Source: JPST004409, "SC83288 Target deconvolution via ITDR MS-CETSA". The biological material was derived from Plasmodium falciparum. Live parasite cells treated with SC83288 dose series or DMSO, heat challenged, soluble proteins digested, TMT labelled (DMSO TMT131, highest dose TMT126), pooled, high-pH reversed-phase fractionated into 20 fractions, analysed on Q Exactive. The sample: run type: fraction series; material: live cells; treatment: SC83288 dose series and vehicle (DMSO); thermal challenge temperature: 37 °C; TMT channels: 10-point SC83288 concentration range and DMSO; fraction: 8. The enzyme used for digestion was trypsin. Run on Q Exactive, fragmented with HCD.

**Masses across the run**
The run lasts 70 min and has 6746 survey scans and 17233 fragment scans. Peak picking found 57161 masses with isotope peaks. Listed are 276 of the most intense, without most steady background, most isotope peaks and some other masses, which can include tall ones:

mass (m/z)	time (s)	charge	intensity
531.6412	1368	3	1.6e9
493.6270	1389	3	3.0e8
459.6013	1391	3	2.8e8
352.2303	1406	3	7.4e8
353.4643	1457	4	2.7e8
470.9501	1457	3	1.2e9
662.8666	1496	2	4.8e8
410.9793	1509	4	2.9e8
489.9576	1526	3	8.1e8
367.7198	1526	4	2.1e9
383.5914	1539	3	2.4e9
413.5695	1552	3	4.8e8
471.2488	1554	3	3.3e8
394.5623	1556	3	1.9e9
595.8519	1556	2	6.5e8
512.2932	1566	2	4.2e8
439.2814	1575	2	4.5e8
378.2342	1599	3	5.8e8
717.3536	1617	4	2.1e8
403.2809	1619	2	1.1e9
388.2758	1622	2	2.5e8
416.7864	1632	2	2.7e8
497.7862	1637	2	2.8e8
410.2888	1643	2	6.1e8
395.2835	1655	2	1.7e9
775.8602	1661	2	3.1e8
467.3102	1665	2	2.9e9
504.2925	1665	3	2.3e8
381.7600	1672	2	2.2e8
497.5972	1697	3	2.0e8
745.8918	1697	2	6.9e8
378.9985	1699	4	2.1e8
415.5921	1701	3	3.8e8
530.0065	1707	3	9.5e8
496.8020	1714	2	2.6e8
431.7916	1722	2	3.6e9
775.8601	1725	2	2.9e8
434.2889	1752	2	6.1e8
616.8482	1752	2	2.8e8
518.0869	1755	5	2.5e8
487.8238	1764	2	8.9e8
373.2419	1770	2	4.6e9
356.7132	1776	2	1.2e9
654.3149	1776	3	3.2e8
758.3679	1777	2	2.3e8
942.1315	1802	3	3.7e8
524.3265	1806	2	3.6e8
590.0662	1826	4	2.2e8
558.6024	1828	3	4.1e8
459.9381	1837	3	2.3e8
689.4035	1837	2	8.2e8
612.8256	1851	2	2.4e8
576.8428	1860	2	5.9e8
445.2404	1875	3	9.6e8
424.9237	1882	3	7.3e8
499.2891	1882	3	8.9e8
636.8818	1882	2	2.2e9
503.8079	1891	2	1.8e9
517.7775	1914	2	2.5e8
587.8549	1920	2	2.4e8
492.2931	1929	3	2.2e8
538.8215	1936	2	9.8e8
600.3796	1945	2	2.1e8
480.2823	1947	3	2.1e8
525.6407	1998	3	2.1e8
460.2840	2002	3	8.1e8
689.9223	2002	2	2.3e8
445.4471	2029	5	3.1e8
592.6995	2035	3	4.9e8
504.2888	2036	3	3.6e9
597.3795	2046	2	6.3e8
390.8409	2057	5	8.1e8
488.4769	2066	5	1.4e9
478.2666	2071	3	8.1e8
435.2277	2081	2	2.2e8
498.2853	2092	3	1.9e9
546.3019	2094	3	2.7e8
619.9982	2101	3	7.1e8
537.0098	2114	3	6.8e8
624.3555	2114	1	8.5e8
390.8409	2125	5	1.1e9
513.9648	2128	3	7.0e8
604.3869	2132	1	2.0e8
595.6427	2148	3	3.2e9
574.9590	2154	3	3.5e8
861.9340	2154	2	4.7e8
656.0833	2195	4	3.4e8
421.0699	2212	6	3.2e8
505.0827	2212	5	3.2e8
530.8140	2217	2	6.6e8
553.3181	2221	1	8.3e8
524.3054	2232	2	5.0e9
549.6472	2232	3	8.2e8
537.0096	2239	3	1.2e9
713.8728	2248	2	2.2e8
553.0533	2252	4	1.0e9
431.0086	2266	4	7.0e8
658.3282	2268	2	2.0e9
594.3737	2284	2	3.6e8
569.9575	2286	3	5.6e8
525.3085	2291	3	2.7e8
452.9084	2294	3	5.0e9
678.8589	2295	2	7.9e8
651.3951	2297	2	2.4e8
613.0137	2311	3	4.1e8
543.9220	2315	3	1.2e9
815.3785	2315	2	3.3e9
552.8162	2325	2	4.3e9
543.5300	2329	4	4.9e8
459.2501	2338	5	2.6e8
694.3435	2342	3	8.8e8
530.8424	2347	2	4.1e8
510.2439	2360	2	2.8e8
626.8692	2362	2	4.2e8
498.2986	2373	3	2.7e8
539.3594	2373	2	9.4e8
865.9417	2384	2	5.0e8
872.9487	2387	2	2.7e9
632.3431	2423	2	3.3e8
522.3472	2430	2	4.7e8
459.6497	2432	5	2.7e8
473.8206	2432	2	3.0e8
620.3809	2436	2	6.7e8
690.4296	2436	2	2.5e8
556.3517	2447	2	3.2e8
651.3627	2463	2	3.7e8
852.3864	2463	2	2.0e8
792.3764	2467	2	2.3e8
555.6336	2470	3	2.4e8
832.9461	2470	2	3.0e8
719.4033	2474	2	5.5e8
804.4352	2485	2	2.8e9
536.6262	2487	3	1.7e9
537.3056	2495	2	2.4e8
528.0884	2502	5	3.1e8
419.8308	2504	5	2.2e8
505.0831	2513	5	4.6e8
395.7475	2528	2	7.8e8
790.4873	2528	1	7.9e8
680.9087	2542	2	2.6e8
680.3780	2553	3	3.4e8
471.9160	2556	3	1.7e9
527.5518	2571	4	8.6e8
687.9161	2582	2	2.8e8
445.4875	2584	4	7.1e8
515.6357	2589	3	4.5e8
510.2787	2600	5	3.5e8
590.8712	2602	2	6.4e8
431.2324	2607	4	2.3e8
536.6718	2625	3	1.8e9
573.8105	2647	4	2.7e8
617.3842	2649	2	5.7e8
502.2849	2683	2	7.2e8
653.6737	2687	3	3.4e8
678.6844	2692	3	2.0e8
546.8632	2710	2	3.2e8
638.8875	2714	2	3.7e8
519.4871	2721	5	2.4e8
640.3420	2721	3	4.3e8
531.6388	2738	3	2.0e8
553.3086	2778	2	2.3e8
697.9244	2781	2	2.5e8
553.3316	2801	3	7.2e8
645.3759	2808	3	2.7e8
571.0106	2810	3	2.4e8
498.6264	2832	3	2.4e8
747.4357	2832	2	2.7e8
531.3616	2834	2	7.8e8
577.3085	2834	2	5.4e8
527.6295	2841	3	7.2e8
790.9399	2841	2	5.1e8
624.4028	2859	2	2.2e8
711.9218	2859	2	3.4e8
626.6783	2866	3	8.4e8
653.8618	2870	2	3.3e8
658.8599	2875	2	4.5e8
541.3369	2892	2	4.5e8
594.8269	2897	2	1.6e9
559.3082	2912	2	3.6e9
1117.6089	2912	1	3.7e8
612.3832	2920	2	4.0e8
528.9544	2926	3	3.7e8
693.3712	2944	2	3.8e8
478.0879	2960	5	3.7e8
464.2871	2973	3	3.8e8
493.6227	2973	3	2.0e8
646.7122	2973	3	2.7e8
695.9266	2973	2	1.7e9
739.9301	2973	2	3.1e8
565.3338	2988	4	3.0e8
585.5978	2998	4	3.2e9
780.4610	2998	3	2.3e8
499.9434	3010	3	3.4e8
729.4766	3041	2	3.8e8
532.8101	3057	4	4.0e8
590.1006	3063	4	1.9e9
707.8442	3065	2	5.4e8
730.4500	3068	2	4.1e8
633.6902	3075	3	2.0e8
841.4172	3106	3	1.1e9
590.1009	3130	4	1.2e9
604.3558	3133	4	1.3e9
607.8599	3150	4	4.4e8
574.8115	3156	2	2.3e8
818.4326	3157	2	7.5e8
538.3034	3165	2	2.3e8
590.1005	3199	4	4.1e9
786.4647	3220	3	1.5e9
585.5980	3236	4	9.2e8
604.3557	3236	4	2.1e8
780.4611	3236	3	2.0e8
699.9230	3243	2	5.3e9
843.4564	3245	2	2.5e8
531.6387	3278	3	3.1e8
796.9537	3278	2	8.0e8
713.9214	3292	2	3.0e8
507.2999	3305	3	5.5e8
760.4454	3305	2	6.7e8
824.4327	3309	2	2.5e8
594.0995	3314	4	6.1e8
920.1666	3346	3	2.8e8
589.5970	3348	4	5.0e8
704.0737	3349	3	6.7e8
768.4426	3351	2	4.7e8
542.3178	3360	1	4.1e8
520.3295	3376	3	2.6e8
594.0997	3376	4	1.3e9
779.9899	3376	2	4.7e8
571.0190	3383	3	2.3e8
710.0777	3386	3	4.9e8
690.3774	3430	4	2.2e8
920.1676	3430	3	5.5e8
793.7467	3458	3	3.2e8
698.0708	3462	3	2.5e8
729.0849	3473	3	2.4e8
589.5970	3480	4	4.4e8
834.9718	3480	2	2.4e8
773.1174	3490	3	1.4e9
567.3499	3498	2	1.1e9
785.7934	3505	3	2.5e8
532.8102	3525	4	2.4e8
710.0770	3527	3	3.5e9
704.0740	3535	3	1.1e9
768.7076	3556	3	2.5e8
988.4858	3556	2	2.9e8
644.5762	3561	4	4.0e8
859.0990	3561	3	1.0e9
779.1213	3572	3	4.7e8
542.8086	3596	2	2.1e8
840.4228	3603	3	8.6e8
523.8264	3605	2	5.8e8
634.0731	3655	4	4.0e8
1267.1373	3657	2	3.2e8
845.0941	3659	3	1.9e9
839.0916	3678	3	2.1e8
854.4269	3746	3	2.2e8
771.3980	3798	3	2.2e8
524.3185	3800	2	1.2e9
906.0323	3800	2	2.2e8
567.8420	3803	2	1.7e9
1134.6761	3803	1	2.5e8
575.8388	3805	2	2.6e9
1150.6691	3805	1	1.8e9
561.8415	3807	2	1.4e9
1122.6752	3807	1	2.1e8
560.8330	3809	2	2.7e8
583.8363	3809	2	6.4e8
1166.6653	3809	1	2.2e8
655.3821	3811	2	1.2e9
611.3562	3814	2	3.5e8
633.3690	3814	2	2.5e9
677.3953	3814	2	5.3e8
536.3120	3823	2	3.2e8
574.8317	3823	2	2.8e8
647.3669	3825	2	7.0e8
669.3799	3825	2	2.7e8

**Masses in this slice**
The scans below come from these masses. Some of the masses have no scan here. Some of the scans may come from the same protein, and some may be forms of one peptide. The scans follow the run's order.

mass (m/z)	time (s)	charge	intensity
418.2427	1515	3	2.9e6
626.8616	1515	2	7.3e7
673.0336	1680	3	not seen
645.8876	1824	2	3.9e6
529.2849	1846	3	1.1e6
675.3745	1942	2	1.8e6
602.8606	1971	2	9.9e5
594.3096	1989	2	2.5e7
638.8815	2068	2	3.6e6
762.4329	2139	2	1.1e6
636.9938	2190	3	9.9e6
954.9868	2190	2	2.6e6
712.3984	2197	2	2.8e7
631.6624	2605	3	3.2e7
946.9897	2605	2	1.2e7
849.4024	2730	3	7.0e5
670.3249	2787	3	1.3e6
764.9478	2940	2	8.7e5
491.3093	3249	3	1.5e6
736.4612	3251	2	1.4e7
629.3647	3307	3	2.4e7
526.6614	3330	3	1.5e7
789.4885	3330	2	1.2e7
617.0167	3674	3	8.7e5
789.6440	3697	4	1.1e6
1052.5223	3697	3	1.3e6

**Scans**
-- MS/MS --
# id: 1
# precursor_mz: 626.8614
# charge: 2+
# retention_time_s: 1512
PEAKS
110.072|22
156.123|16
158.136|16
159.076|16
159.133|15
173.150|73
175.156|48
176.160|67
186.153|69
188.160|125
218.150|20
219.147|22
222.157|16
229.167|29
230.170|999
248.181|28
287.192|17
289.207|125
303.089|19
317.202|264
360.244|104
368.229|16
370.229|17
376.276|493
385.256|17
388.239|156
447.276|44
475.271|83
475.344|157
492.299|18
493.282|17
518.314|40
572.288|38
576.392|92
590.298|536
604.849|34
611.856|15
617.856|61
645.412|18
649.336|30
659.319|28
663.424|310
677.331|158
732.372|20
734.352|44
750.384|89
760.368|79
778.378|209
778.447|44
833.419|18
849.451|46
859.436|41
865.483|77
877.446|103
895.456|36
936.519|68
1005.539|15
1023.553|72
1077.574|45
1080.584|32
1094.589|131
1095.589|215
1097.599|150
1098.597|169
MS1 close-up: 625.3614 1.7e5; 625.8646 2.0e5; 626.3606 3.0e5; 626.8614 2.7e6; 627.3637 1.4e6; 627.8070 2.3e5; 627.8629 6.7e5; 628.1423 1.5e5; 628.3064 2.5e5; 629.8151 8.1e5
Putative IDs:
1. (tmt)-SASDSTVK(tmt), probability 99%
Protein: Pyruvate kinase (PF3D7_0626800, C6KTA4)
Identified fragments:
y1 376.276
y2 475.344
y3 576.392
y4 663.424
y5 778.447
y6 865.483
y7 936.519
b1 317.202
b2 388.239
b3 475.271
b4 590.298
b5 677.331
b6 778.378
b7 877.446
y4-H2O 645.412
b2-H2O 370.229
b4-H2O 572.288
b5-H2O 659.319
b6-H2O 760.368
b7-H2O 859.436
a1 289.207
a2 360.244
a3 447.276
a5 649.336
a6 750.384
a7 849.451
parent-H2O²⁺ 617.856
AS internal 159.076
tag ion 230.170

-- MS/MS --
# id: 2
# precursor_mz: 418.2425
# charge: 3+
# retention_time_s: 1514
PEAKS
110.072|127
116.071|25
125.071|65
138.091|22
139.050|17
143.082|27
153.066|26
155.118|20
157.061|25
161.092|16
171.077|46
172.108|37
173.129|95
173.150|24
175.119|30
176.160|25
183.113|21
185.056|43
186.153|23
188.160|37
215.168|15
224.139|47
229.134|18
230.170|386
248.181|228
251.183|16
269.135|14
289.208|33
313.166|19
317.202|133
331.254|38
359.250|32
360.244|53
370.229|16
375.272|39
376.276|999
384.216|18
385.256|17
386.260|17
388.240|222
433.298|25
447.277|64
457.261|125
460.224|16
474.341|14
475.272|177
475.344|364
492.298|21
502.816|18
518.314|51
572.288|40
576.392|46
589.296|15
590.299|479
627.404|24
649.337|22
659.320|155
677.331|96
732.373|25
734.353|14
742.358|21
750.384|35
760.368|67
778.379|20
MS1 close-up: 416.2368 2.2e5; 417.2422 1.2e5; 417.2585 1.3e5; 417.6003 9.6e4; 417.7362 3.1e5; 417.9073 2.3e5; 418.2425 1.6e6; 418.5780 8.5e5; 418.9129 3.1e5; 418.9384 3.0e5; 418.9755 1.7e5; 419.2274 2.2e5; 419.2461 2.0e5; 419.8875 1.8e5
Same neutral mass as scan 1, at another charge and at about the same time. Shared peaks include that scan's b2, b3, b4, b5, b6, y1, y2 and y3.
Putative IDs:
1. (tmt)-SASDSTVK(tmt), probability 99%
Protein: Pyruvate kinase (PF3D7_0626800, C6KTA4)
Identified fragments:
y1 376.276
y2 475.344
y3 576.392
b1 317.202
b2 388.240
b3 475.272
b4 590.299
b5 677.331
b6 778.379
y1-NH3 359.250
b2-H2O 370.229
b3-H2O 457.261
b4-H2O 572.288
b5-H2O 659.320
b6-H2O 760.368
a1 289.208
a2 360.244
a3 447.277
a5 649.337
a6 750.384
tag ion 230.170

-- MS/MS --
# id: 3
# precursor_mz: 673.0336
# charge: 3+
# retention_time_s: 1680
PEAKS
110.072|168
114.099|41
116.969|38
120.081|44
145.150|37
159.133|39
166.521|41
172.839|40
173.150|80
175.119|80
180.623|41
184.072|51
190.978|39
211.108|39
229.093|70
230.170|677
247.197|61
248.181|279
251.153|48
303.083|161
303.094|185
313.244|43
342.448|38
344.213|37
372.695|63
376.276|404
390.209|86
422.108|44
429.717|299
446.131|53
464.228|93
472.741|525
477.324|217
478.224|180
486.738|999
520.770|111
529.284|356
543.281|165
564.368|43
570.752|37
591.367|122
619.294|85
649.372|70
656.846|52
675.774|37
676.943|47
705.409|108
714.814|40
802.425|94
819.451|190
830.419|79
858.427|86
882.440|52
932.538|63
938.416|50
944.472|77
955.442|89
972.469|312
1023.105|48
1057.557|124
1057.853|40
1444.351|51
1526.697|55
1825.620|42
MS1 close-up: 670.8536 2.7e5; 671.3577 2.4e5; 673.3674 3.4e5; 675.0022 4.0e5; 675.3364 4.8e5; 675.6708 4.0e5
Putative IDs:
1. (tmt)-RDNENNIINNNTK(tmt), probability 99%
Protein: Uncharacterized protein (PF3D7_1207000, Q8I5X5)
Identified fragments:
y1 376.276
y2 477.324
y3 591.367
y4 705.409
y5 819.451
y6 932.538
b2²⁺ 251.153
b4²⁺ 372.695
b5 858.427
b5²⁺ 429.717
b6 972.469
b6²⁺ 486.738
b7²⁺ 543.281
b9²⁺ 656.846
y5-NH3 802.425
b6-NH3 955.442
b6-NH3²⁺ 478.224
a6 944.472
NN internal 229.093
tag ion 230.170

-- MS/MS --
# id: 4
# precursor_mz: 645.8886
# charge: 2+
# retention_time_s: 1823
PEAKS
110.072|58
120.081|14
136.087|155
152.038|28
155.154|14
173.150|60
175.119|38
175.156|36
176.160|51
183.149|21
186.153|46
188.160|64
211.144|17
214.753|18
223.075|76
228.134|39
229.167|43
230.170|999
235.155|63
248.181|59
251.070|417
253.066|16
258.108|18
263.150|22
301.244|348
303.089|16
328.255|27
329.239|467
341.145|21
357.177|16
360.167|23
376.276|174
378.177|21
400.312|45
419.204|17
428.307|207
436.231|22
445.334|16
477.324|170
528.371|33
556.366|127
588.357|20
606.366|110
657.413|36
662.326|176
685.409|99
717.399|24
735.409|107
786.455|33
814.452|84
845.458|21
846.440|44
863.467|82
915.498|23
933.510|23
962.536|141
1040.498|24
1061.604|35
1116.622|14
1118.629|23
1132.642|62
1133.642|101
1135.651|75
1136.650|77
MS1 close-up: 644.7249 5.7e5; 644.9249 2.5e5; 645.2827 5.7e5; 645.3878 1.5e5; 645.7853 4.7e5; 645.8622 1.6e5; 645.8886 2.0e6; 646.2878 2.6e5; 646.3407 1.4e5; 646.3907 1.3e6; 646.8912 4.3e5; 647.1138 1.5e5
Putative IDs:
1. (tmt)-VVQEETK(tmt), probability 95%
Protein: Merozoite TRAP-like protein (PF3D7_1028700, Q8IJB7)
Identified fragments:
y1 376.276
y2 477.324
y3 606.366
y4 735.409
y5 863.467
y6 962.536
b1 329.239
b2 428.307
b3 556.366
b4 685.409
b5 814.452
b6 915.498
y3-H2O 588.357
y4-H2O 717.399
y5-H2O 845.458
y5-NH3 846.440
a1 301.244
a2 400.312
a3 528.371
a4 657.413
a5 786.455
VQ internal 228.134
QE internal 258.108
VQE internal 357.177
tag ion 230.170

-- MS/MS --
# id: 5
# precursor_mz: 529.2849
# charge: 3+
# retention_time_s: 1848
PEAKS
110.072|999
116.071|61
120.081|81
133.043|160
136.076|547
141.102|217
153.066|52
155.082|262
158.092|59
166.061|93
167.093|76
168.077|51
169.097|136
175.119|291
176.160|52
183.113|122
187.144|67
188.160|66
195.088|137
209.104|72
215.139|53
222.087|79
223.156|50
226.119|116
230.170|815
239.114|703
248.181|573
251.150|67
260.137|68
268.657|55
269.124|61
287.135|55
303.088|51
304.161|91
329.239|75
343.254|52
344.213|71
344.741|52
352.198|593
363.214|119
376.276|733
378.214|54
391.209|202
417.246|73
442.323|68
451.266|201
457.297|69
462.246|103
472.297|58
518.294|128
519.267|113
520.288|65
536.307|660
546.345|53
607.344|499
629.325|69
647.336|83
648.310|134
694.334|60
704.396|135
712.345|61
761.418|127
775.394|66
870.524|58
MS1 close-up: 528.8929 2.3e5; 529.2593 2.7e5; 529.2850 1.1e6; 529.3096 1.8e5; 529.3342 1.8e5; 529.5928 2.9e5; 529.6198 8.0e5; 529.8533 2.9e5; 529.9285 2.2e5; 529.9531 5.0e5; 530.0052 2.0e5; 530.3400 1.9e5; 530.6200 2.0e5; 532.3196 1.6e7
Putative IDs:
1. THIVC(cam)TLGPAC(cam)K(tmt), probability 99%
Protein: Pyruvate kinase (PF3D7_0626800, C6KTA4)
Identified fragments:
y1 376.276
y2 536.307
y2²⁺ 268.657
y3 607.344
y4 704.396
y5 761.418
b2 239.114
b3 352.198
b4 451.266
b6 712.345
y2-H2O 518.294
b6-H2O 694.334
PA-CO internal 141.102
GP internal 155.082
PA internal 169.097
TL-CO internal 187.144
TL internal 215.139
HI-CO internal 223.156
GPA internal 226.119
HI internal 251.150
immonium H 110.072
immonium C(cam) 133.043
tag ion 230.170

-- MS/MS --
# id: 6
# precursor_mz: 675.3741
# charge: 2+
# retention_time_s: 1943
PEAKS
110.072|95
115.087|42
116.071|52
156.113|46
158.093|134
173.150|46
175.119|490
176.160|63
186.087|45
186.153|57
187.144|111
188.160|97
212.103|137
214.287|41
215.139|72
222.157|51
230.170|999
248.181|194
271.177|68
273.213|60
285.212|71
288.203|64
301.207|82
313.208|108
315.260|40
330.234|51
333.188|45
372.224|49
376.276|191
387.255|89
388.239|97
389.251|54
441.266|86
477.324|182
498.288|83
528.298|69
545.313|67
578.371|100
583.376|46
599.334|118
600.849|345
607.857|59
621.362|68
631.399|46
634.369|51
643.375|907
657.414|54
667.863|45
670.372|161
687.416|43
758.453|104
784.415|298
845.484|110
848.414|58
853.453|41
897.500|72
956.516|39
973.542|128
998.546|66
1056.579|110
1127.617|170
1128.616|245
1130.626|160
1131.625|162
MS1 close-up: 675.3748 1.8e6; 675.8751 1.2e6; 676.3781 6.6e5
Putative IDs:
1. (tmt)-M(ox)QSAANITLR, probability 99%
Protein: Pyruvate kinase (PF3D7_0626800, C6KTA4)
Identified fragments:
y1 175.119
y2 288.203
y3 389.251
y6 687.416
y7 758.453
y8 845.484
y9 973.542
b6 848.414
y1-NH3 158.093
y2-NH3 271.177
y3-NH3 372.224
y9-NH3 956.516
b2-CH4SO 441.266
b3-CH4SO 528.298
b4-CH4SO 599.334
b5-CH4SO 670.372
b6-CH4SO 784.415
b7-CH4SO 897.500
b8-CH4SO 998.546
parent-CH4SO²⁺ 643.375
tag ion 230.170

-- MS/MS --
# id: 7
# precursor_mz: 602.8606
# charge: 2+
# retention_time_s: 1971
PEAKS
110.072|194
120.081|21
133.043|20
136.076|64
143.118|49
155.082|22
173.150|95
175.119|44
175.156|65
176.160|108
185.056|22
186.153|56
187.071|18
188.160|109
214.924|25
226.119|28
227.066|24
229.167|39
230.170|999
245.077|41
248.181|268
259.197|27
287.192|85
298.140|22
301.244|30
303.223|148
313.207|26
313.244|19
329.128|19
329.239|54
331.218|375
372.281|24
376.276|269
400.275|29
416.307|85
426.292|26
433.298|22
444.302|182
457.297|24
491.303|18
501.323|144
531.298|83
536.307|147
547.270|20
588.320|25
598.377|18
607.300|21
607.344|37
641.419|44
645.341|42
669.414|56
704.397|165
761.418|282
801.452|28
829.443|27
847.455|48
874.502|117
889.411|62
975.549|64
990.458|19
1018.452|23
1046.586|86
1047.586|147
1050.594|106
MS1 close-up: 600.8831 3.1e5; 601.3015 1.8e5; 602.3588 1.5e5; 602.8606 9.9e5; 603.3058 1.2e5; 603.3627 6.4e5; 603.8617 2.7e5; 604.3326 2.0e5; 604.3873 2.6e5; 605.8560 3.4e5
Relative to scan 5, the neutral mass is about 381.13 Da lighter. Recurring here: that scan's y1, y2, y3, y4 and y5. Shifted by that mass: scan 5's b6 to 331.218 (b1 here).
Putative IDs:
1. (tmt)-TLGPAC(cam)K(tmt), probability 99%
Protein: Pyruvate kinase (PF3D7_0626800, C6KTA4)
Identified fragments:
y1 376.276
y2 536.307
y3 607.344
y4 704.397
y5 761.418
y6 874.502
b1 331.218
b2 444.302
b3 501.323
b4 598.377
b5 669.414
b6 829.443
b2-H2O 426.292
a1 303.223
a2 416.307
a5 641.419
a6 801.452
GPA internal 226.119
PAC(cam) internal 329.128
immonium C(cam) 133.043
tag ion 230.170

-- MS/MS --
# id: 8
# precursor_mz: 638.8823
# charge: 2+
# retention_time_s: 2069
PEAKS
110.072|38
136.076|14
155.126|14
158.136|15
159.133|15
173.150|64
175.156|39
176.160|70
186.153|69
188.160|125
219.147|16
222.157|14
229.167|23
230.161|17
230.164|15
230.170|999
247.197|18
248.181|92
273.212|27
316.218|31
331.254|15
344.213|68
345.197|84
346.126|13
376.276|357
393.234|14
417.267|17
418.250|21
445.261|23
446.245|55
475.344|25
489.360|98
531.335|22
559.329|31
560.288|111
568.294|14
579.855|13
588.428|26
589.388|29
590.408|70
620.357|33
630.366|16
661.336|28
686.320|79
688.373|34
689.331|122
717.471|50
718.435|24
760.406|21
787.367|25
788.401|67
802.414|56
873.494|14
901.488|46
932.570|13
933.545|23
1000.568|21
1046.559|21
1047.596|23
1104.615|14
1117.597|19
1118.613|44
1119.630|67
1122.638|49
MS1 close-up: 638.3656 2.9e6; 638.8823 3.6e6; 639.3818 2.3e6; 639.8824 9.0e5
Putative IDs:
1. (tmt)-NTDEVLK(tmt), probability 85%
2. something unlisted, probability 15%
Protein: Threonylcarbamoyl-AMP synthase (PF3D7_1203500, Q8I610)
Identified fragments:
y1 376.276
y2 489.360
y3 588.428
y4 717.471
y6 933.545
b1 344.213
b2 445.261
b3 560.288
b4 689.331
b5 788.401
b6 901.488
a1 316.218
a2 417.267
a4 661.336
a5 760.406
a6 873.494
parent-NH3²⁺ 630.366
TDE internal 346.126
tag ion 230.170

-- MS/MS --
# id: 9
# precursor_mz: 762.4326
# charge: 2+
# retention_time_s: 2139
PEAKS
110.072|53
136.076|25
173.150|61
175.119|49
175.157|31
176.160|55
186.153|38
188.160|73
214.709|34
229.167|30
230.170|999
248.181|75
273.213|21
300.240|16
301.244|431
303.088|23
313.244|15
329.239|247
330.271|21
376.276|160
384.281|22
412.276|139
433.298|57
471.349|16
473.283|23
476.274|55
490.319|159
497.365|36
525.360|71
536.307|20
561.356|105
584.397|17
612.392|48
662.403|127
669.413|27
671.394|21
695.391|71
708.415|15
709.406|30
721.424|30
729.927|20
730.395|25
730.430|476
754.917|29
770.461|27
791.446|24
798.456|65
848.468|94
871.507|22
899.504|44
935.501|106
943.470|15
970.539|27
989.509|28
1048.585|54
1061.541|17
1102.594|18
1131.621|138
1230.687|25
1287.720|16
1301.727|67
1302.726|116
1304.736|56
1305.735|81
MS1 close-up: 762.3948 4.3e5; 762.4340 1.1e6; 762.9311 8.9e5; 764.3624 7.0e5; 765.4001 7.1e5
Putative IDs:
1. (tmt)-VM(ox)LSGETAGGK(tmt), probability 99%
Protein: Pyruvate kinase (PF3D7_0626800, C6KTA4)
Identified fragments:
y1 376.276
y2 433.298
y3 490.319
y4 561.356
y5 662.403
y6 791.446
y7 848.468
y8 935.501
y9 1048.585
b1 329.239
b2 476.274
y10-CH4SO 1131.621
b2-CH4SO 412.276
b3-CH4SO 525.360
b4-CH4SO 612.392
b5-CH4SO 669.413
b6-CH4SO 798.456
b7-CH4SO 899.504
b8-CH4SO 970.539
a1 301.244
parent-CH4SO²⁺ 730.430
tag ion 230.170

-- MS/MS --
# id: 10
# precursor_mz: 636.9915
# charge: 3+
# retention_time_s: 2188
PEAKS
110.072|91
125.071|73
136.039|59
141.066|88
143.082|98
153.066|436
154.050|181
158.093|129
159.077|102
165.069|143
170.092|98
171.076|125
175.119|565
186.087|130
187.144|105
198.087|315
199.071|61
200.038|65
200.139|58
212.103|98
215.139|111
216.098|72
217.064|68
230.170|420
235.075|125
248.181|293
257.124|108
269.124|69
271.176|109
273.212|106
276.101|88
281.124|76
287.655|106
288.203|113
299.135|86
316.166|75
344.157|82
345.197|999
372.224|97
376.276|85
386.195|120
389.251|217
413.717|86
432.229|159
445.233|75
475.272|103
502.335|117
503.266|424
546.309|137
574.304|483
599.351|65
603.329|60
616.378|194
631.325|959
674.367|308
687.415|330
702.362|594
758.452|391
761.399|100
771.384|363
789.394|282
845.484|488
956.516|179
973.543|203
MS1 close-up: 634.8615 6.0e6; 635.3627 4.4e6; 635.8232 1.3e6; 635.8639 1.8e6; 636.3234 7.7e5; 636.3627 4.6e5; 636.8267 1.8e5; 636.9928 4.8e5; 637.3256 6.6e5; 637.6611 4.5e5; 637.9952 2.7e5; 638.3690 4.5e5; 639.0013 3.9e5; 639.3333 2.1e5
Relative to scan 6, this peptide measures about 559.22 Da heavier. The peaks in common include that scan's y1, y2, y3, y6, y7, y8 and y9.
Putative IDs:
1. (tmt)-N(deam)SAAGASM(ox)QSAANITLR, probability 99%
Protein: Pyruvate kinase (PF3D7_0626800, C6KTA4)
Identified fragments:
y1 175.119
y2 288.203
y3 389.251
y4 502.335
y5 616.378
y6 687.415
y7 758.452
y8 845.484
y9 973.543
b1 345.197
b2 432.229
b3 503.266
b4 574.304
b5 631.325
b6 702.362
b7 789.394
y1-NH3 158.093
y2-NH3 271.176
y3-NH3 372.224
y5-NH3 599.351
y9-NH3 956.516
b7-H2O 771.384
a3 475.272
a4 546.309
a5 603.329
a6 674.367
a7 761.399
SA-H2O internal 141.066
AA internal 143.082
SA internal 159.077
AN internal 186.087
IT-CO internal 187.144
QS-H2O internal 198.087
IT internal 215.139
QS internal 216.098
SM(ox)-H2O internal 217.064
SM(ox) internal 235.075
AAN internal 257.124
M(ox)Q internal 276.101
SAAN internal 344.157
tag ion 230.170

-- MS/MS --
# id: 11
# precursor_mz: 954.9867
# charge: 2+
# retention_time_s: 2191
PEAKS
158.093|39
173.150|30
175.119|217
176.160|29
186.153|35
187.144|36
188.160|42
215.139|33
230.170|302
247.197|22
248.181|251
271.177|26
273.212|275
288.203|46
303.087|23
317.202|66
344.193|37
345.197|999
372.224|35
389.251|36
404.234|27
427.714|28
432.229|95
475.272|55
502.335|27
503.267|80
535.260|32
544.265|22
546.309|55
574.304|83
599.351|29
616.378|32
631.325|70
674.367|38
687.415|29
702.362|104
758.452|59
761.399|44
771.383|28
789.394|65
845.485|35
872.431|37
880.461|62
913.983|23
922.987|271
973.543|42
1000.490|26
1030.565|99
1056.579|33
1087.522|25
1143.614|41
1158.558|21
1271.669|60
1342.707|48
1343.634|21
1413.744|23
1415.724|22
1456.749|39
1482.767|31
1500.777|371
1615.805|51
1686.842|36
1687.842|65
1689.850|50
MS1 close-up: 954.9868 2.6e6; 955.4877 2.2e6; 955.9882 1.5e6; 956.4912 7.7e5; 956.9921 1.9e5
Same neutral mass as scan 10, in a different charge state and at about the same time. Recurring here: that scan's y2, y3, y4, y5, y6, y7, y8 and y9.
Putative IDs:
1. (tmt)-N(deam)SAAGASM(ox)QSAANITLR, probability 99%
Protein: Pyruvate kinase (PF3D7_0626800, C6KTA4)
Identified fragments:
y1 175.119
y2 288.203
y3 389.251
y4 502.335
y5 616.378
y6 687.415
y7 758.452
y8 845.485
y9 973.543
b1 345.197
b2 432.229
b3 503.267
b4 574.304
b5 631.325
b6 702.362
b7 789.394
y1-NH3 158.093
y2-NH3 271.177
y3-NH3 372.224
y5-NH3 599.351
y10-CH4SO 1056.579
y11-CH4SO 1143.614
y13-CH4SO 1271.669
y14-CH4SO 1342.707
y15-CH4SO 1413.744
y16-CH4SO 1500.777
b7-H2O 771.383
b8-CH4SO 872.431
b9-CH4SO 1000.490
b10-CH4SO 1087.522
b11-CH4SO 1158.558
b13-CH4SO 1343.634
a1 317.202
a2 404.234
a3 475.272
a4 546.309
a6 674.367
a7 761.399
parent-CH4SO²⁺ 922.987
IT-CO internal 187.144
IT internal 215.139
tag ion 230.170

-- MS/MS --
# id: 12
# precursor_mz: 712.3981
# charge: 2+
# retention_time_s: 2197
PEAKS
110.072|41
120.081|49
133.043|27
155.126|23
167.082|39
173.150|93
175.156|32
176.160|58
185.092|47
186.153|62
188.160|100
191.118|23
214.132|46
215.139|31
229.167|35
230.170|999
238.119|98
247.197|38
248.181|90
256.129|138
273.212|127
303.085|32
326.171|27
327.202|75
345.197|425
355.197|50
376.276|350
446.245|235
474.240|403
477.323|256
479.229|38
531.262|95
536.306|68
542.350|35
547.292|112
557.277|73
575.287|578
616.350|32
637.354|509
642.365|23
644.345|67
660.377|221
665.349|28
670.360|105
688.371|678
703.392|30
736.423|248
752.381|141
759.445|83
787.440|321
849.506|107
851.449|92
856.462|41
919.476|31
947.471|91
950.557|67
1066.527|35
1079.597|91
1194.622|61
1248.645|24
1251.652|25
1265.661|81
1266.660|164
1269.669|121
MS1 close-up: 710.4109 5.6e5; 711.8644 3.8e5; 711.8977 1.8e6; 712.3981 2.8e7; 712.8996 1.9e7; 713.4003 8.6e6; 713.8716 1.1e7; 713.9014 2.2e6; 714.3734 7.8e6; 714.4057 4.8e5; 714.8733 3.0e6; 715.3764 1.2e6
Putative IDs:
1. (tmt)-DETLVC(cam)TK(tmt), probability 99%
Protein: Merozoite TRAP-like protein (PF3D7_1028700, Q8IJB7)
Identified fragments:
y1 376.276
y2 477.323
y3 637.354
y4 736.423
y5 849.506
y6 950.557
y7 1079.597
b1 345.197
b2 474.240
b3 575.287
b4 688.371
b5 787.440
b6 947.471
b3-H2O 557.277
b4-H2O 670.360
a2 446.245
a3 547.292
a4 660.377
a5 759.445
a6 919.476
parent-H2O²⁺ 703.392
TL internal 215.139
immonium C(cam) 133.043
tag ion 230.170

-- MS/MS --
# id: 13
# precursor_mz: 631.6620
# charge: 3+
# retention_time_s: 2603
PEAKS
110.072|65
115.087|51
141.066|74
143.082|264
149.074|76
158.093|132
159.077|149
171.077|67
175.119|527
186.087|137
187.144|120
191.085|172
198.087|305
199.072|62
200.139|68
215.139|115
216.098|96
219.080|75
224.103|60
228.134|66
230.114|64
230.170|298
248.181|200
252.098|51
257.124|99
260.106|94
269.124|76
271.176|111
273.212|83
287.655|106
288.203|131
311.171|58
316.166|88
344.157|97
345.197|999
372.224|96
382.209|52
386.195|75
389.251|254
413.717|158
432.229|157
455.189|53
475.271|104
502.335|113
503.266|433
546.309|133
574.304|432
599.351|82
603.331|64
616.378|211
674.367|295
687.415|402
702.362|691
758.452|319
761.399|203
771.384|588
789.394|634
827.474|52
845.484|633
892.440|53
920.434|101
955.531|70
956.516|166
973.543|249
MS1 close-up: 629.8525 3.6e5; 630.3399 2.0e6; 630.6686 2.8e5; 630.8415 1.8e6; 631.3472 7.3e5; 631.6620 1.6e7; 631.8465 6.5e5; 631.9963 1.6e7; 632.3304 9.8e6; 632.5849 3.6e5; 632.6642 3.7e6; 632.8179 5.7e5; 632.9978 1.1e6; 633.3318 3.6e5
Against scan 10, the neutral mass is about 15.99 Da lighter. Shared peaks include scan 10's y2, y3, y4, y5, y6, y7, y8 and y9.
Putative IDs:
1. (tmt)-N(deam)SAAGASMQSAANITLR, probability 99%
Protein: Pyruvate kinase (PF3D7_0626800, C6KTA4)
Identified fragments:
y1 175.119
y2 288.203
y3 389.251
y4 502.335
y5 616.378
y6 687.415
y7 758.452
y8 845.484
y9 973.543
b1 345.197
b2 432.229
b3 503.266
b4 574.304
b6 702.362
b7 789.394
b8 920.434
y1-NH3 158.093
y2-NH3 271.176
y3-NH3 372.224
y5-NH3 599.351
y8-H2O 827.474
y9-H2O 955.531
y9-NH3 956.516
b7-H2O 771.384
a3 475.271
a4 546.309
a6 674.367
a7 761.399
a8 892.440
AA-CO internal 115.087
SA-H2O internal 141.066
AA internal 143.082
SA internal 159.077
AN internal 186.087
IT-CO internal 187.144
SM-CO internal 191.085
QS-H2O internal 198.087
NI-CO internal 200.139
IT internal 215.139
QS internal 216.098
SM internal 219.080
NI internal 228.134
SAA internal 230.114
AAN internal 257.124
MQ internal 260.106
SAAN internal 344.157
tag ion 230.170

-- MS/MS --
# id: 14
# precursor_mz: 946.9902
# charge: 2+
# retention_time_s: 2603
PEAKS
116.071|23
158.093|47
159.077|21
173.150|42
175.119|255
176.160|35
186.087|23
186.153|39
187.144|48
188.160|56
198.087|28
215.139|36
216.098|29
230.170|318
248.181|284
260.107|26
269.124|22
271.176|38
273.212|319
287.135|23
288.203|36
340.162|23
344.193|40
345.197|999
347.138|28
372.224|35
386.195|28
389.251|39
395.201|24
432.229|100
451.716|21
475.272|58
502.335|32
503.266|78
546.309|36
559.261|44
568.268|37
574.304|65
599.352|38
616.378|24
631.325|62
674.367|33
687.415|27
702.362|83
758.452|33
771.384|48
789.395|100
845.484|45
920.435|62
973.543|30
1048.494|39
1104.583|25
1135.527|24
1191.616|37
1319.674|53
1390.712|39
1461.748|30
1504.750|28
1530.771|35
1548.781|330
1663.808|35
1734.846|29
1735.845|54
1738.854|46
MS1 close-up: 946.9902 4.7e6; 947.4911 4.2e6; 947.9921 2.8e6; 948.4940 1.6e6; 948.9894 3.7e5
Same neutral mass as scan 13, at another charge and at about the same time. Recurring here: that scan's y2, y3, y4, y5, y6, y7, y8 and y9.
Putative IDs:
1. (tmt)-N(deam)SAAGASMQSAANITLR, probability 99%
Protein: Pyruvate kinase (PF3D7_0626800, C6KTA4)
Identified fragments:
y1 175.119
y2 288.203
y3 389.251
y4 502.335
y5 616.378
y6 687.415
y7 758.452
y8 845.484
y9 973.543
y10 1104.583
y11 1191.616
y13 1319.674
y14 1390.712
y15 1461.748
y16 1548.781
b1 345.197
b2 432.229
b3 503.266
b4 574.304
b5 631.325
b6 702.362
b7 789.395
b8 920.435
b9 1048.494
b10 1135.527
y1-NH3 158.093
y2-NH3 271.176
y3-NH3 372.224
y5-NH3 599.352
y16-H2O 1530.771
b7-H2O 771.384
a3 475.272
a4 546.309
a6 674.367
SA internal 159.077
AN internal 186.087
IT-CO internal 187.144
QS-H2O internal 198.087
IT internal 215.139
QS internal 216.098
MQ internal 260.107
QSA-H2O internal 269.124
QSA internal 287.135
SMQ internal 347.138
tag ion 230.170

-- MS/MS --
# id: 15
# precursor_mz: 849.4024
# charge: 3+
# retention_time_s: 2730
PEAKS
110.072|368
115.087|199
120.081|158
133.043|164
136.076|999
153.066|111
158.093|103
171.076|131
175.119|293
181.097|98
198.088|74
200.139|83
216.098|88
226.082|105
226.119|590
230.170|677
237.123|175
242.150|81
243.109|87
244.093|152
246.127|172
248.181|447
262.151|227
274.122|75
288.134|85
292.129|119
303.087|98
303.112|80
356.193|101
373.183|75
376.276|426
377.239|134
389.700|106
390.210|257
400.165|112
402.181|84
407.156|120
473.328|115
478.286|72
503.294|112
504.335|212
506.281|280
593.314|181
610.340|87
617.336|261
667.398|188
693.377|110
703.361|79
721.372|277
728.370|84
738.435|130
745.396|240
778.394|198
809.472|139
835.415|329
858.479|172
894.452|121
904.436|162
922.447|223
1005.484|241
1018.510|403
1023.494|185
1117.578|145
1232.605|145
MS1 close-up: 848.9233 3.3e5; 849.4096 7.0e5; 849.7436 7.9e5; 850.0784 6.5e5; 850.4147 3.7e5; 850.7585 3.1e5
Putative IDs:
1. (tmt)-FESQGGSTYQDVC(cam)LQNIQSR, probability 90%
Protein: Glutamine-dependent NAD(+) synthetase, putative (PF3D7_0926700, Q8I2P2)
Identified fragments:
y1 175.119
y2 262.151
y3 390.210
y4 503.294
y5 617.336
y6 745.396
y7 858.479
y8 1018.510
y9 1117.578
y10 1232.605
b1 377.239
b2 506.281
b3 593.314
b4 721.372
b5 778.394
b6 835.415
b7 922.447
b8 1023.494
y1-NH3 158.093
y3-NH3 373.183
y6-NH3 728.370
b4-H2O 703.361
b7-H2O 904.436
b8-H2O 1005.484
a2 478.286
a4 693.377
a7 894.452
SQ-H2O internal 198.088
SQ internal 216.098
LQ internal 242.150
QN internal 243.109
QD internal 244.093
C(cam)L-CO internal 246.127
C(cam)L internal 274.122
YQ internal 292.129
LQN internal 356.193
C(cam)LQ internal 402.181
YQD internal 407.156
immonium F 120.081
immonium C(cam) 133.043
immonium Y 136.076
tag ion 230.170

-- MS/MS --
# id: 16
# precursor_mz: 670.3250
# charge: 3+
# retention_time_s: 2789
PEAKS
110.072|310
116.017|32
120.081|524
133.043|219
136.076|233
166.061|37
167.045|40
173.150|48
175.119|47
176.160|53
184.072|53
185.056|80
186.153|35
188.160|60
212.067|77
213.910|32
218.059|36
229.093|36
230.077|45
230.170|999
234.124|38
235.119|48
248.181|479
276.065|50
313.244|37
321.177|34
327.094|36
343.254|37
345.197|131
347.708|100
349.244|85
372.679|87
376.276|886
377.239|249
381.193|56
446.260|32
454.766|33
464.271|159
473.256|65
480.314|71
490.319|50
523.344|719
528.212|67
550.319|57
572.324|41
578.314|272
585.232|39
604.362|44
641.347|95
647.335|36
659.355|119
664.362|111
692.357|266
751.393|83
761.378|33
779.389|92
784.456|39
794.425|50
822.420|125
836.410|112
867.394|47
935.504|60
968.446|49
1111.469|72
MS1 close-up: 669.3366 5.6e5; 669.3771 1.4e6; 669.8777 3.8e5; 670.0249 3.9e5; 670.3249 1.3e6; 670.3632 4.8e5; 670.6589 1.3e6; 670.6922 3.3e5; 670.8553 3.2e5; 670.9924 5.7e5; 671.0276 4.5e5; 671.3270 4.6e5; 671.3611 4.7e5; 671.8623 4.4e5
Putative IDs:
1. (tmt)-FSNNSGC(cam)DNNFFK(tmt), probability 99%
Protein: Glutamine-dependent NAD(+) synthetase, putative (PF3D7_0926700, Q8I2P2)
Identified fragments:
y1 376.276
y2 523.344
y4 784.456
b1 377.239
b2 464.271
b3 578.314
b4 692.357
b5 779.389
b6 836.410
b8 1111.469
b2-H2O 446.260
b5-H2O 761.378
a1 349.244
a3 550.319
a4 664.362
a5 751.393
GC(cam) internal 218.059
NN internal 229.093
DN internal 230.077
C(cam)D internal 276.065
immonium F 120.081
immonium C(cam) 133.043
tag ion 230.170

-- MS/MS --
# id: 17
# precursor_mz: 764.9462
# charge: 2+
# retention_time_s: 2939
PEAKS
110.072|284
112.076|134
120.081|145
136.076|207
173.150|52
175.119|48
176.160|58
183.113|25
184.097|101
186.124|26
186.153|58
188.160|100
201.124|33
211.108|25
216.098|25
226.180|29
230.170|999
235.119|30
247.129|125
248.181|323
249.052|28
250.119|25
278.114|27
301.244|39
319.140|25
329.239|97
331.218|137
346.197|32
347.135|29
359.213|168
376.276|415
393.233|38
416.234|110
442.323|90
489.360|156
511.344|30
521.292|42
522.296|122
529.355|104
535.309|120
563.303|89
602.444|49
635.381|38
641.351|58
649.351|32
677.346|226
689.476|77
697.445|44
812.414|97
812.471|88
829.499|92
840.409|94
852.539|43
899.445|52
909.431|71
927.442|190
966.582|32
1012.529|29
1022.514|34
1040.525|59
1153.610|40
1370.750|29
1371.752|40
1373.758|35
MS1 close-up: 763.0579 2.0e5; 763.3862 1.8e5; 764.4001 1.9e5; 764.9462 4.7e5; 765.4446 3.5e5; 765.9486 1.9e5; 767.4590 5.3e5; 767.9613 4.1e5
Putative IDs:
1. (tmt)-EGFNYSIIK(tmt), probability 98%
Protein: PUB domain-containing protein, putative (PF3D7_1304400, Q8IES1)
Identified fragments:
y1 376.276
y2 489.360
y3 602.444
y4 689.476
y5 852.539
y6 966.582
b1 359.213
b2 416.234
b3 563.303
b4 677.346
b5 840.409
b6 927.442
b7 1040.525
b8 1153.610
b6-H2O 909.431
b7-H2O 1022.514
a1 331.218
a3 535.309
a4 649.351
a5 812.414
a6 899.445
a7 1012.529
GFN internal 319.140
immonium F 120.081
immonium Y 136.076
tag ion 230.170

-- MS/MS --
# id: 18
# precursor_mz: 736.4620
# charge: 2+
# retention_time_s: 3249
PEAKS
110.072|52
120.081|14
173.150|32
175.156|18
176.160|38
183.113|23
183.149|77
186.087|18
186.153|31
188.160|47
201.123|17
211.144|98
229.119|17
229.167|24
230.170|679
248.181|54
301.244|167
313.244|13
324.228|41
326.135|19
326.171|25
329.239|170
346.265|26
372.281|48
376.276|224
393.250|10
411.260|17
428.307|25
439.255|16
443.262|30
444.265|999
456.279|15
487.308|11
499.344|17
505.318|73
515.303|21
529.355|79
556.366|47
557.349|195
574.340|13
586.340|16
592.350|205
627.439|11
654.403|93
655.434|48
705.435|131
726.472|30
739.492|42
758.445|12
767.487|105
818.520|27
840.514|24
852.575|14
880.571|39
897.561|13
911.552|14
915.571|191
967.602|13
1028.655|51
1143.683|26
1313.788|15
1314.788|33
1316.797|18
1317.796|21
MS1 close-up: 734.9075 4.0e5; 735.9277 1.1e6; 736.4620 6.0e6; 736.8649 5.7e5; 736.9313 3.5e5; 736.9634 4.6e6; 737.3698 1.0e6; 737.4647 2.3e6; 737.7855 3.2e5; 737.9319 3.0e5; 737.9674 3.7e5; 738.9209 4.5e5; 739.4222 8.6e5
Putative IDs:
1. (tmt)-VDLPIISEK(tmt), probability 99%
Protein: Pyruvate kinase (PF3D7_0626800, C6KTA4)
Identified fragments:
y1 376.276
y2 505.318
y3 592.350
y4 705.435
y5 818.520
y6 915.571
y7 1028.655
y8 1143.683
b1 329.239
b2 444.265
b3 557.349
b4 654.403
b5 767.487
b6 880.571
b7 967.602
y2-H2O 487.308
y3-H2O 574.340
y6-H2O 897.561
a1 301.244
a3 529.355
a5 739.492
a6 852.575
IS-H2O internal 183.113
LP-CO internal 183.149
IS internal 201.123
LP internal 211.144
DL internal 229.119
LPI internal 324.228
DLP internal 326.171
PIIS internal 411.260
DLPI internal 439.255
tag ion 230.170

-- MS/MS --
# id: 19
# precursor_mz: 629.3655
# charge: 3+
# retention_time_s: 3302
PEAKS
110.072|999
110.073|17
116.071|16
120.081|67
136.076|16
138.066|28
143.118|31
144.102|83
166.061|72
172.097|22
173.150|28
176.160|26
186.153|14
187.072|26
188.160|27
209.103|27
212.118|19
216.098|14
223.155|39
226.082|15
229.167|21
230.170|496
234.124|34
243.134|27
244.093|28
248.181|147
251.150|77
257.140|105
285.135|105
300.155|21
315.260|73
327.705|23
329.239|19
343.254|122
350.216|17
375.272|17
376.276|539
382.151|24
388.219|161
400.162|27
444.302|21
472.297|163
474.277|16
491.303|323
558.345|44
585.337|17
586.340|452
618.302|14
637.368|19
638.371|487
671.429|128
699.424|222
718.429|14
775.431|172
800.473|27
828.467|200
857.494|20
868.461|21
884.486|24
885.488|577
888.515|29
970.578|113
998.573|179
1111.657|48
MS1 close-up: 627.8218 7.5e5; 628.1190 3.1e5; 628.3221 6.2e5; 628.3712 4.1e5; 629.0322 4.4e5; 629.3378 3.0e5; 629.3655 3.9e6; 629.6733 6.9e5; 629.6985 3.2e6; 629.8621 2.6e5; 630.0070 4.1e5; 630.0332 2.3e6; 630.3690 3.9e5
Putative IDs:
1. (tmt)-IENIEGIIHFDK(tmt), probability 99%
Protein: Pyruvate kinase (PF3D7_0626800, C6KTA4)
Identified fragments:
y1 376.276
y2 491.303
y3 638.371
y4 775.431
y4²⁺ 388.219
y5 888.515
b1 343.254
b2 472.297
b3 586.340
b4 699.424
b5 828.467
b6 885.488
b7 998.573
b8 1111.657
y2-NH3 474.277
b6-NH3 868.461
a1 315.260
a2 444.302
a3 558.345
a4 671.429
a5 800.473
a6 857.494
a7 970.578
EG internal 187.072
EN-CO internal 216.098
IH-CO internal 223.155
EN-H2O internal 226.082
IE internal 243.134
EN internal 244.093
IH internal 251.150
HF-CO internal 257.140
HF internal 285.135
IEG internal 300.155
HFD internal 400.162
immonium H 110.072
immonium F 120.081
tag ion 230.170

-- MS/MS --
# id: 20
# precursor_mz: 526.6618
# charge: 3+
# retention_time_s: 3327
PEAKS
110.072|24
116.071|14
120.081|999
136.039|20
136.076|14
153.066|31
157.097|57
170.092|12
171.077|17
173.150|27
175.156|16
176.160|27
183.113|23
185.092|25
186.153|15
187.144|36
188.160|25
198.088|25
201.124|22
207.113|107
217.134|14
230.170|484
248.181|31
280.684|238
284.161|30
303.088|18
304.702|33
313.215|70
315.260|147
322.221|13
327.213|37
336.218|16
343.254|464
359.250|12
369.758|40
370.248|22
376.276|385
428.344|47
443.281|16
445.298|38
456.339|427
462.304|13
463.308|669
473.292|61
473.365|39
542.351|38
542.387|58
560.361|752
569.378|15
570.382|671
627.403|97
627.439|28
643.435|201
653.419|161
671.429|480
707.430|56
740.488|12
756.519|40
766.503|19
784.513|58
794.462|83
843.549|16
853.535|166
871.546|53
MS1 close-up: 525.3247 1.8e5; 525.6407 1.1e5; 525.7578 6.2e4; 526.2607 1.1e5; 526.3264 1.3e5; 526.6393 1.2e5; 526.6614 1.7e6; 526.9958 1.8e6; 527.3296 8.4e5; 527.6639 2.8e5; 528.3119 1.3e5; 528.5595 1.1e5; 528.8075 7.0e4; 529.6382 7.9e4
Putative IDs:
1. (tmt)-LLNTISFPSK(tmt), probability 99%
Protein: Glutamine-dependent NAD(+) synthetase, putative (PF3D7_0926700, Q8I2P2)
Identified fragments:
y1 376.276
y2 463.308
y3 560.361
y3²⁺ 280.684
y4 707.430
y5 794.462
b1 343.254
b2 456.339
b3 570.382
b4 671.429
b5 784.513
b6 871.546
y1-NH3 359.250
y2-H2O 445.298
y3-H2O 542.351
b4-H2O 653.419
b5-H2O 766.503
b6-H2O 853.535
a1 315.260
a2 428.344
a3 542.387
a4 643.435
a5 756.519
a6 843.549
PS-CO internal 157.097
IS-H2O internal 183.113
PS internal 185.092
IS internal 201.124
immonium F 120.081
tag ion 230.170

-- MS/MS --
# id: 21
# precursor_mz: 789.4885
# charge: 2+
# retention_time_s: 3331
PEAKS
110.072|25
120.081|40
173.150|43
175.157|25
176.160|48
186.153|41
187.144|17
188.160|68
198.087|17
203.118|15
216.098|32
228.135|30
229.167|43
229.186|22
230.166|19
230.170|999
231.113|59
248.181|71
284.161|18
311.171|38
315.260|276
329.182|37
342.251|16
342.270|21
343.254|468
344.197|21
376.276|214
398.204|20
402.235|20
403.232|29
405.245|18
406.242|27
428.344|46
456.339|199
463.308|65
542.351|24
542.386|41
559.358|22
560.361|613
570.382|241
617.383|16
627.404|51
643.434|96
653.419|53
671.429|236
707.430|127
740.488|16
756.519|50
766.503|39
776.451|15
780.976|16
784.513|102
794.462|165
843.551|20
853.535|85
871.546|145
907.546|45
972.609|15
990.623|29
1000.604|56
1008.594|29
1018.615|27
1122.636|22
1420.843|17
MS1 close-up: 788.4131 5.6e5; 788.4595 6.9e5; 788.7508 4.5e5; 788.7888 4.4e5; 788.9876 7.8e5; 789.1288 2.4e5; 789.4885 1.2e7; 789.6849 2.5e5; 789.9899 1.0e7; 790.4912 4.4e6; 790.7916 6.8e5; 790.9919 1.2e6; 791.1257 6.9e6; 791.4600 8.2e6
Same neutral mass as scan 20, in a different charge state and at about the same time. The peaks in common include that scan's b4, b5, b6, y1, y2, y3, y4 and y5.
Putative IDs:
1. (tmt)-LLNTISFPSK(tmt), probability 99%
Protein: Glutamine-dependent NAD(+) synthetase, putative (PF3D7_0926700, Q8I2P2)
Identified fragments:
y1 376.276
y2 463.308
y3 560.361
y4 707.430
y5 794.462
y6 907.546
y7 1008.594
y8 1122.636
b1 343.254
b2 456.339
b3 570.382
b4 671.429
b5 784.513
b6 871.546
b7 1018.615
y3-H2O 542.351
y5-H2O 776.451
b4-H2O 653.419
b5-H2O 766.503
b6-H2O 853.535
b7-H2O 1000.604
a1 315.260
a2 428.344
a3 542.386
a4 643.434
a5 756.519
a6 843.551
a7 990.623
parent-NH3²⁺ 780.976
NT-H2O internal 198.087
NT internal 216.098
LN internal 228.135
LNT-H2O internal 311.171
LNT internal 329.182
immonium F 120.081
tag ion 230.170

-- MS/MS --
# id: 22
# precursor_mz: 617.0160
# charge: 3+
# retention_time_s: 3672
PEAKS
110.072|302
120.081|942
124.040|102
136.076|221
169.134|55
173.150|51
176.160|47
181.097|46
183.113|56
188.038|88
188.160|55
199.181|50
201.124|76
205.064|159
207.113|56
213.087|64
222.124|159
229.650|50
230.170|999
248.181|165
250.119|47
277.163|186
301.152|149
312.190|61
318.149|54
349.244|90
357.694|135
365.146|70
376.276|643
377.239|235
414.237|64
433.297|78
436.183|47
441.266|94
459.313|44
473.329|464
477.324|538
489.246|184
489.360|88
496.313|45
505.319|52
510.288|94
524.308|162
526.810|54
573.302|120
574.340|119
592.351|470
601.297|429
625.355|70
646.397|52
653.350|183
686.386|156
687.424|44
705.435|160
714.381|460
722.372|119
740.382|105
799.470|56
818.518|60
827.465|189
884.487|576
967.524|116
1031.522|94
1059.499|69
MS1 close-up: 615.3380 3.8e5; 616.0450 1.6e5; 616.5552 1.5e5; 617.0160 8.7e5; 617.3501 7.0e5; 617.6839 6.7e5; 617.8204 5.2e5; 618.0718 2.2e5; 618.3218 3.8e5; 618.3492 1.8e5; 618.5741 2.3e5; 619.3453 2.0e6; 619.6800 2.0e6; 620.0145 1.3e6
Putative IDs:
1. (tmt)-PNC(cam)LLGM(ox)LLDTK(tmt), probability 99%
Protein: Pyruvate kinase (PF3D7_0626800, C6KTA4)
Identified fragments:
y1 376.276
y2 477.324
y3 592.351
y4 705.435
y5 818.518
b2 441.266
b3 601.297
b4 714.381
b5 827.465
b6 884.487
b7 1031.522
y2-H2O 459.313
y3-H2O 574.340
y4-H2O 687.424
b7-CH4SO 967.524
a3 573.302
a4 686.386
a5 799.470
LGM(ox) internal 318.149
tag ion 230.170

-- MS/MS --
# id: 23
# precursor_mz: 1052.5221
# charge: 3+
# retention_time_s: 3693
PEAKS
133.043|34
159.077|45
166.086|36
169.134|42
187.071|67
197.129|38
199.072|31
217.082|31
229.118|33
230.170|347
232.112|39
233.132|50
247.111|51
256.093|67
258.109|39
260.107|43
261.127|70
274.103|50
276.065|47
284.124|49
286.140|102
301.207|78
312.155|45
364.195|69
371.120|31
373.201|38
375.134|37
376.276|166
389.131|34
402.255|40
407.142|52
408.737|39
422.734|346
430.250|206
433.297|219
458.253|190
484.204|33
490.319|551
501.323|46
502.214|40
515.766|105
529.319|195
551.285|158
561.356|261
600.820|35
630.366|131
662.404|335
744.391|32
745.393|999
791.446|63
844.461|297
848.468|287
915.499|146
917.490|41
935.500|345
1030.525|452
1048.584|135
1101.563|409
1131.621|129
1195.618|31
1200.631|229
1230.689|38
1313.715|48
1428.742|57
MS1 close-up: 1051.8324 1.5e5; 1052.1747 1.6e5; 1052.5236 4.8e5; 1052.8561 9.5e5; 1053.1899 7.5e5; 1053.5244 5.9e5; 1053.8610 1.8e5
Compared with scan 9, the neutral mass is about 1631.69 Da heavier. The peaks in common include that scan's y2, y3, y4, y5, y6, y7, y8 and y9.
Putative IDs:
1. (tmt)-AEVTDVAN(deam)AVLDGTDC(cam)VM(ox)LSGETAGGK(tmt), probability 99%
Protein: Pyruvate kinase (PF3D7_0626800, C6KTA4)
Identified fragments:
y1 376.276
y2 433.297
y3 490.319
y4 561.356
y5 662.404
y6 791.446
y7 848.468
y8 935.500
y9 1048.584
y10 1195.618
b1 301.207
b2 430.250
b3 529.319
b4 630.366
b5 745.393
b6 844.461
b7 915.499
b8 1030.525
b9 1101.563
b10 1200.631
b11 1313.715
b12 1428.742
y8-H2O 917.490
y10-CH4SO 1131.621
y11-CH4SO 1230.689
a2 402.255
a3 501.323
GT internal 159.077
AN(deam) internal 187.071
TD-H2O internal 199.072
TD internal 217.082
EV internal 229.118
C(cam)V-CO internal 232.112
M(ox)L-CO internal 233.132
VM(ox) internal 247.111
DGT-H2O internal 256.093
AN(deam)A internal 258.109
C(cam)V internal 260.107
M(ox)L internal 261.127
DGT internal 274.103
DC(cam) internal 276.065
DVA internal 286.140
DC(cam)V internal 375.134
DGTD internal 389.131
C(cam)VM(ox) internal 407.142
immonium C(cam) 133.043
tag ion 230.170

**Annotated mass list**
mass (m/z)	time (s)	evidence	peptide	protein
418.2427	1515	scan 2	(tmt)-SASDSTVK(tmt)	Pyruvate kinase (C6KTA4)
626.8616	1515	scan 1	(tmt)-SASDSTVK(tmt)	Pyruvate kinase (C6KTA4)
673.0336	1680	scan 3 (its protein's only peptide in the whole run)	(tmt)-RDNENNIINNNTK(tmt)	Uncharacterized protein (Q8I5X5) (rests on one peptide)
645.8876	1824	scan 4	(tmt)-VVQEETK(tmt)	Merozoite TRAP-like protein (Q8IJB7)
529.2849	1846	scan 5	THIVC(cam)TLGPAC(cam)K(tmt)	Pyruvate kinase (C6KTA4)
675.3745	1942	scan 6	(tmt)-M(ox)QSAANITLR	Pyruvate kinase (C6KTA4)
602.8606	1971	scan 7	(tmt)-TLGPAC(cam)K(tmt)	Pyruvate kinase (C6KTA4)
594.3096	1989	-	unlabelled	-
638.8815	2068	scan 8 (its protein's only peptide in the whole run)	(tmt)-NTDEVLK(tmt)	Threonylcarbamoyl-AMP synthase (Q8I610) (rests on one peptide)
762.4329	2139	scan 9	(tmt)-VM(ox)LSGETAGGK(tmt)	Pyruvate kinase (C6KTA4)
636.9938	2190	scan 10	(tmt)-N(deam)SAAGASM(ox)QSAANITLR	Pyruvate kinase (C6KTA4)
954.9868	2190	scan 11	(tmt)-N(deam)SAAGASM(ox)QSAANITLR	Pyruvate kinase (C6KTA4)
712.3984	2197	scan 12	(tmt)-DETLVC(cam)TK(tmt)	Merozoite TRAP-like protein (Q8IJB7)
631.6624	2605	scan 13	(tmt)-N(deam)SAAGASMQSAANITLR	Pyruvate kinase (C6KTA4)
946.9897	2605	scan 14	(tmt)-N(deam)SAAGASMQSAANITLR	Pyruvate kinase (C6KTA4)
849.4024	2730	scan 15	(tmt)-FESQGGSTYQDVC(cam)LQNIQSR	Glutamine-dependent NAD(+) synthetase, putative (Q8I2P2)
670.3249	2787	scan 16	(tmt)-FSNNSGC(cam)DNNFFK(tmt)	Glutamine-dependent NAD(+) synthetase, putative (Q8I2P2)
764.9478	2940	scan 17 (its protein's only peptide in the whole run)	(tmt)-EGFNYSIIK(tmt)	PUB domain-containing protein, putative (Q8IES1) (rests on one peptide)
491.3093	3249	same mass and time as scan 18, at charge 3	(tmt)-VDLPIISEK(tmt)	Pyruvate kinase (C6KTA4)
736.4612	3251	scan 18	(tmt)-VDLPIISEK(tmt)	Pyruvate kinase (C6KTA4)
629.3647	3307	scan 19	(tmt)-IENIEGIIHFDK(tmt)	Pyruvate kinase (C6KTA4)
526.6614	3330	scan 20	(tmt)-LLNTISFPSK(tmt)	Glutamine-dependent NAD(+) synthetase, putative (Q8I2P2)
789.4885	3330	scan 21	(tmt)-LLNTISFPSK(tmt)	Glutamine-dependent NAD(+) synthetase, putative (Q8I2P2)
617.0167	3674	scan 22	(tmt)-PNC(cam)LLGM(ox)LLDTK(tmt)	Pyruvate kinase (C6KTA4)
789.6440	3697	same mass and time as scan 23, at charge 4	(tmt)-AEVTDVAN(deam)AVLDGTDC(cam)VM(ox)LSGETAGGK(tmt)	Pyruvate kinase (C6KTA4)
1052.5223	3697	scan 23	(tmt)-AEVTDVAN(deam)AVLDGTDC(cam)VM(ox)LSGETAGGK(tmt)	Pyruvate kinase (C6KTA4)

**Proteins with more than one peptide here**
- Scans 1, 2, 5, 6, 7, 9, 10, 11, 13, 14, 18, 19, 22 and 23: 10 peptides of Pyruvate kinase (PF3D7_0626800, C6KTA4). These scans cover residues 8-24, 39-50, 93-104, 200-208, 256-267, 328-354 and 439-446 of its 511 residues.
- Scans 4 and 12: 2 peptides of Merozoite TRAP-like protein (PF3D7_1028700, Q8IJB7). These scans cover residues 55-62 and 462-468 of its 498 residues.
- Scans 15, 16, 20 and 21: 3 peptides of Glutamine-dependent NAD(+) synthetase, putative (PF3D7_0926700, Q8I2P2). These scans cover residues 293-305, 561-570 and 617-636 of its 839 residues.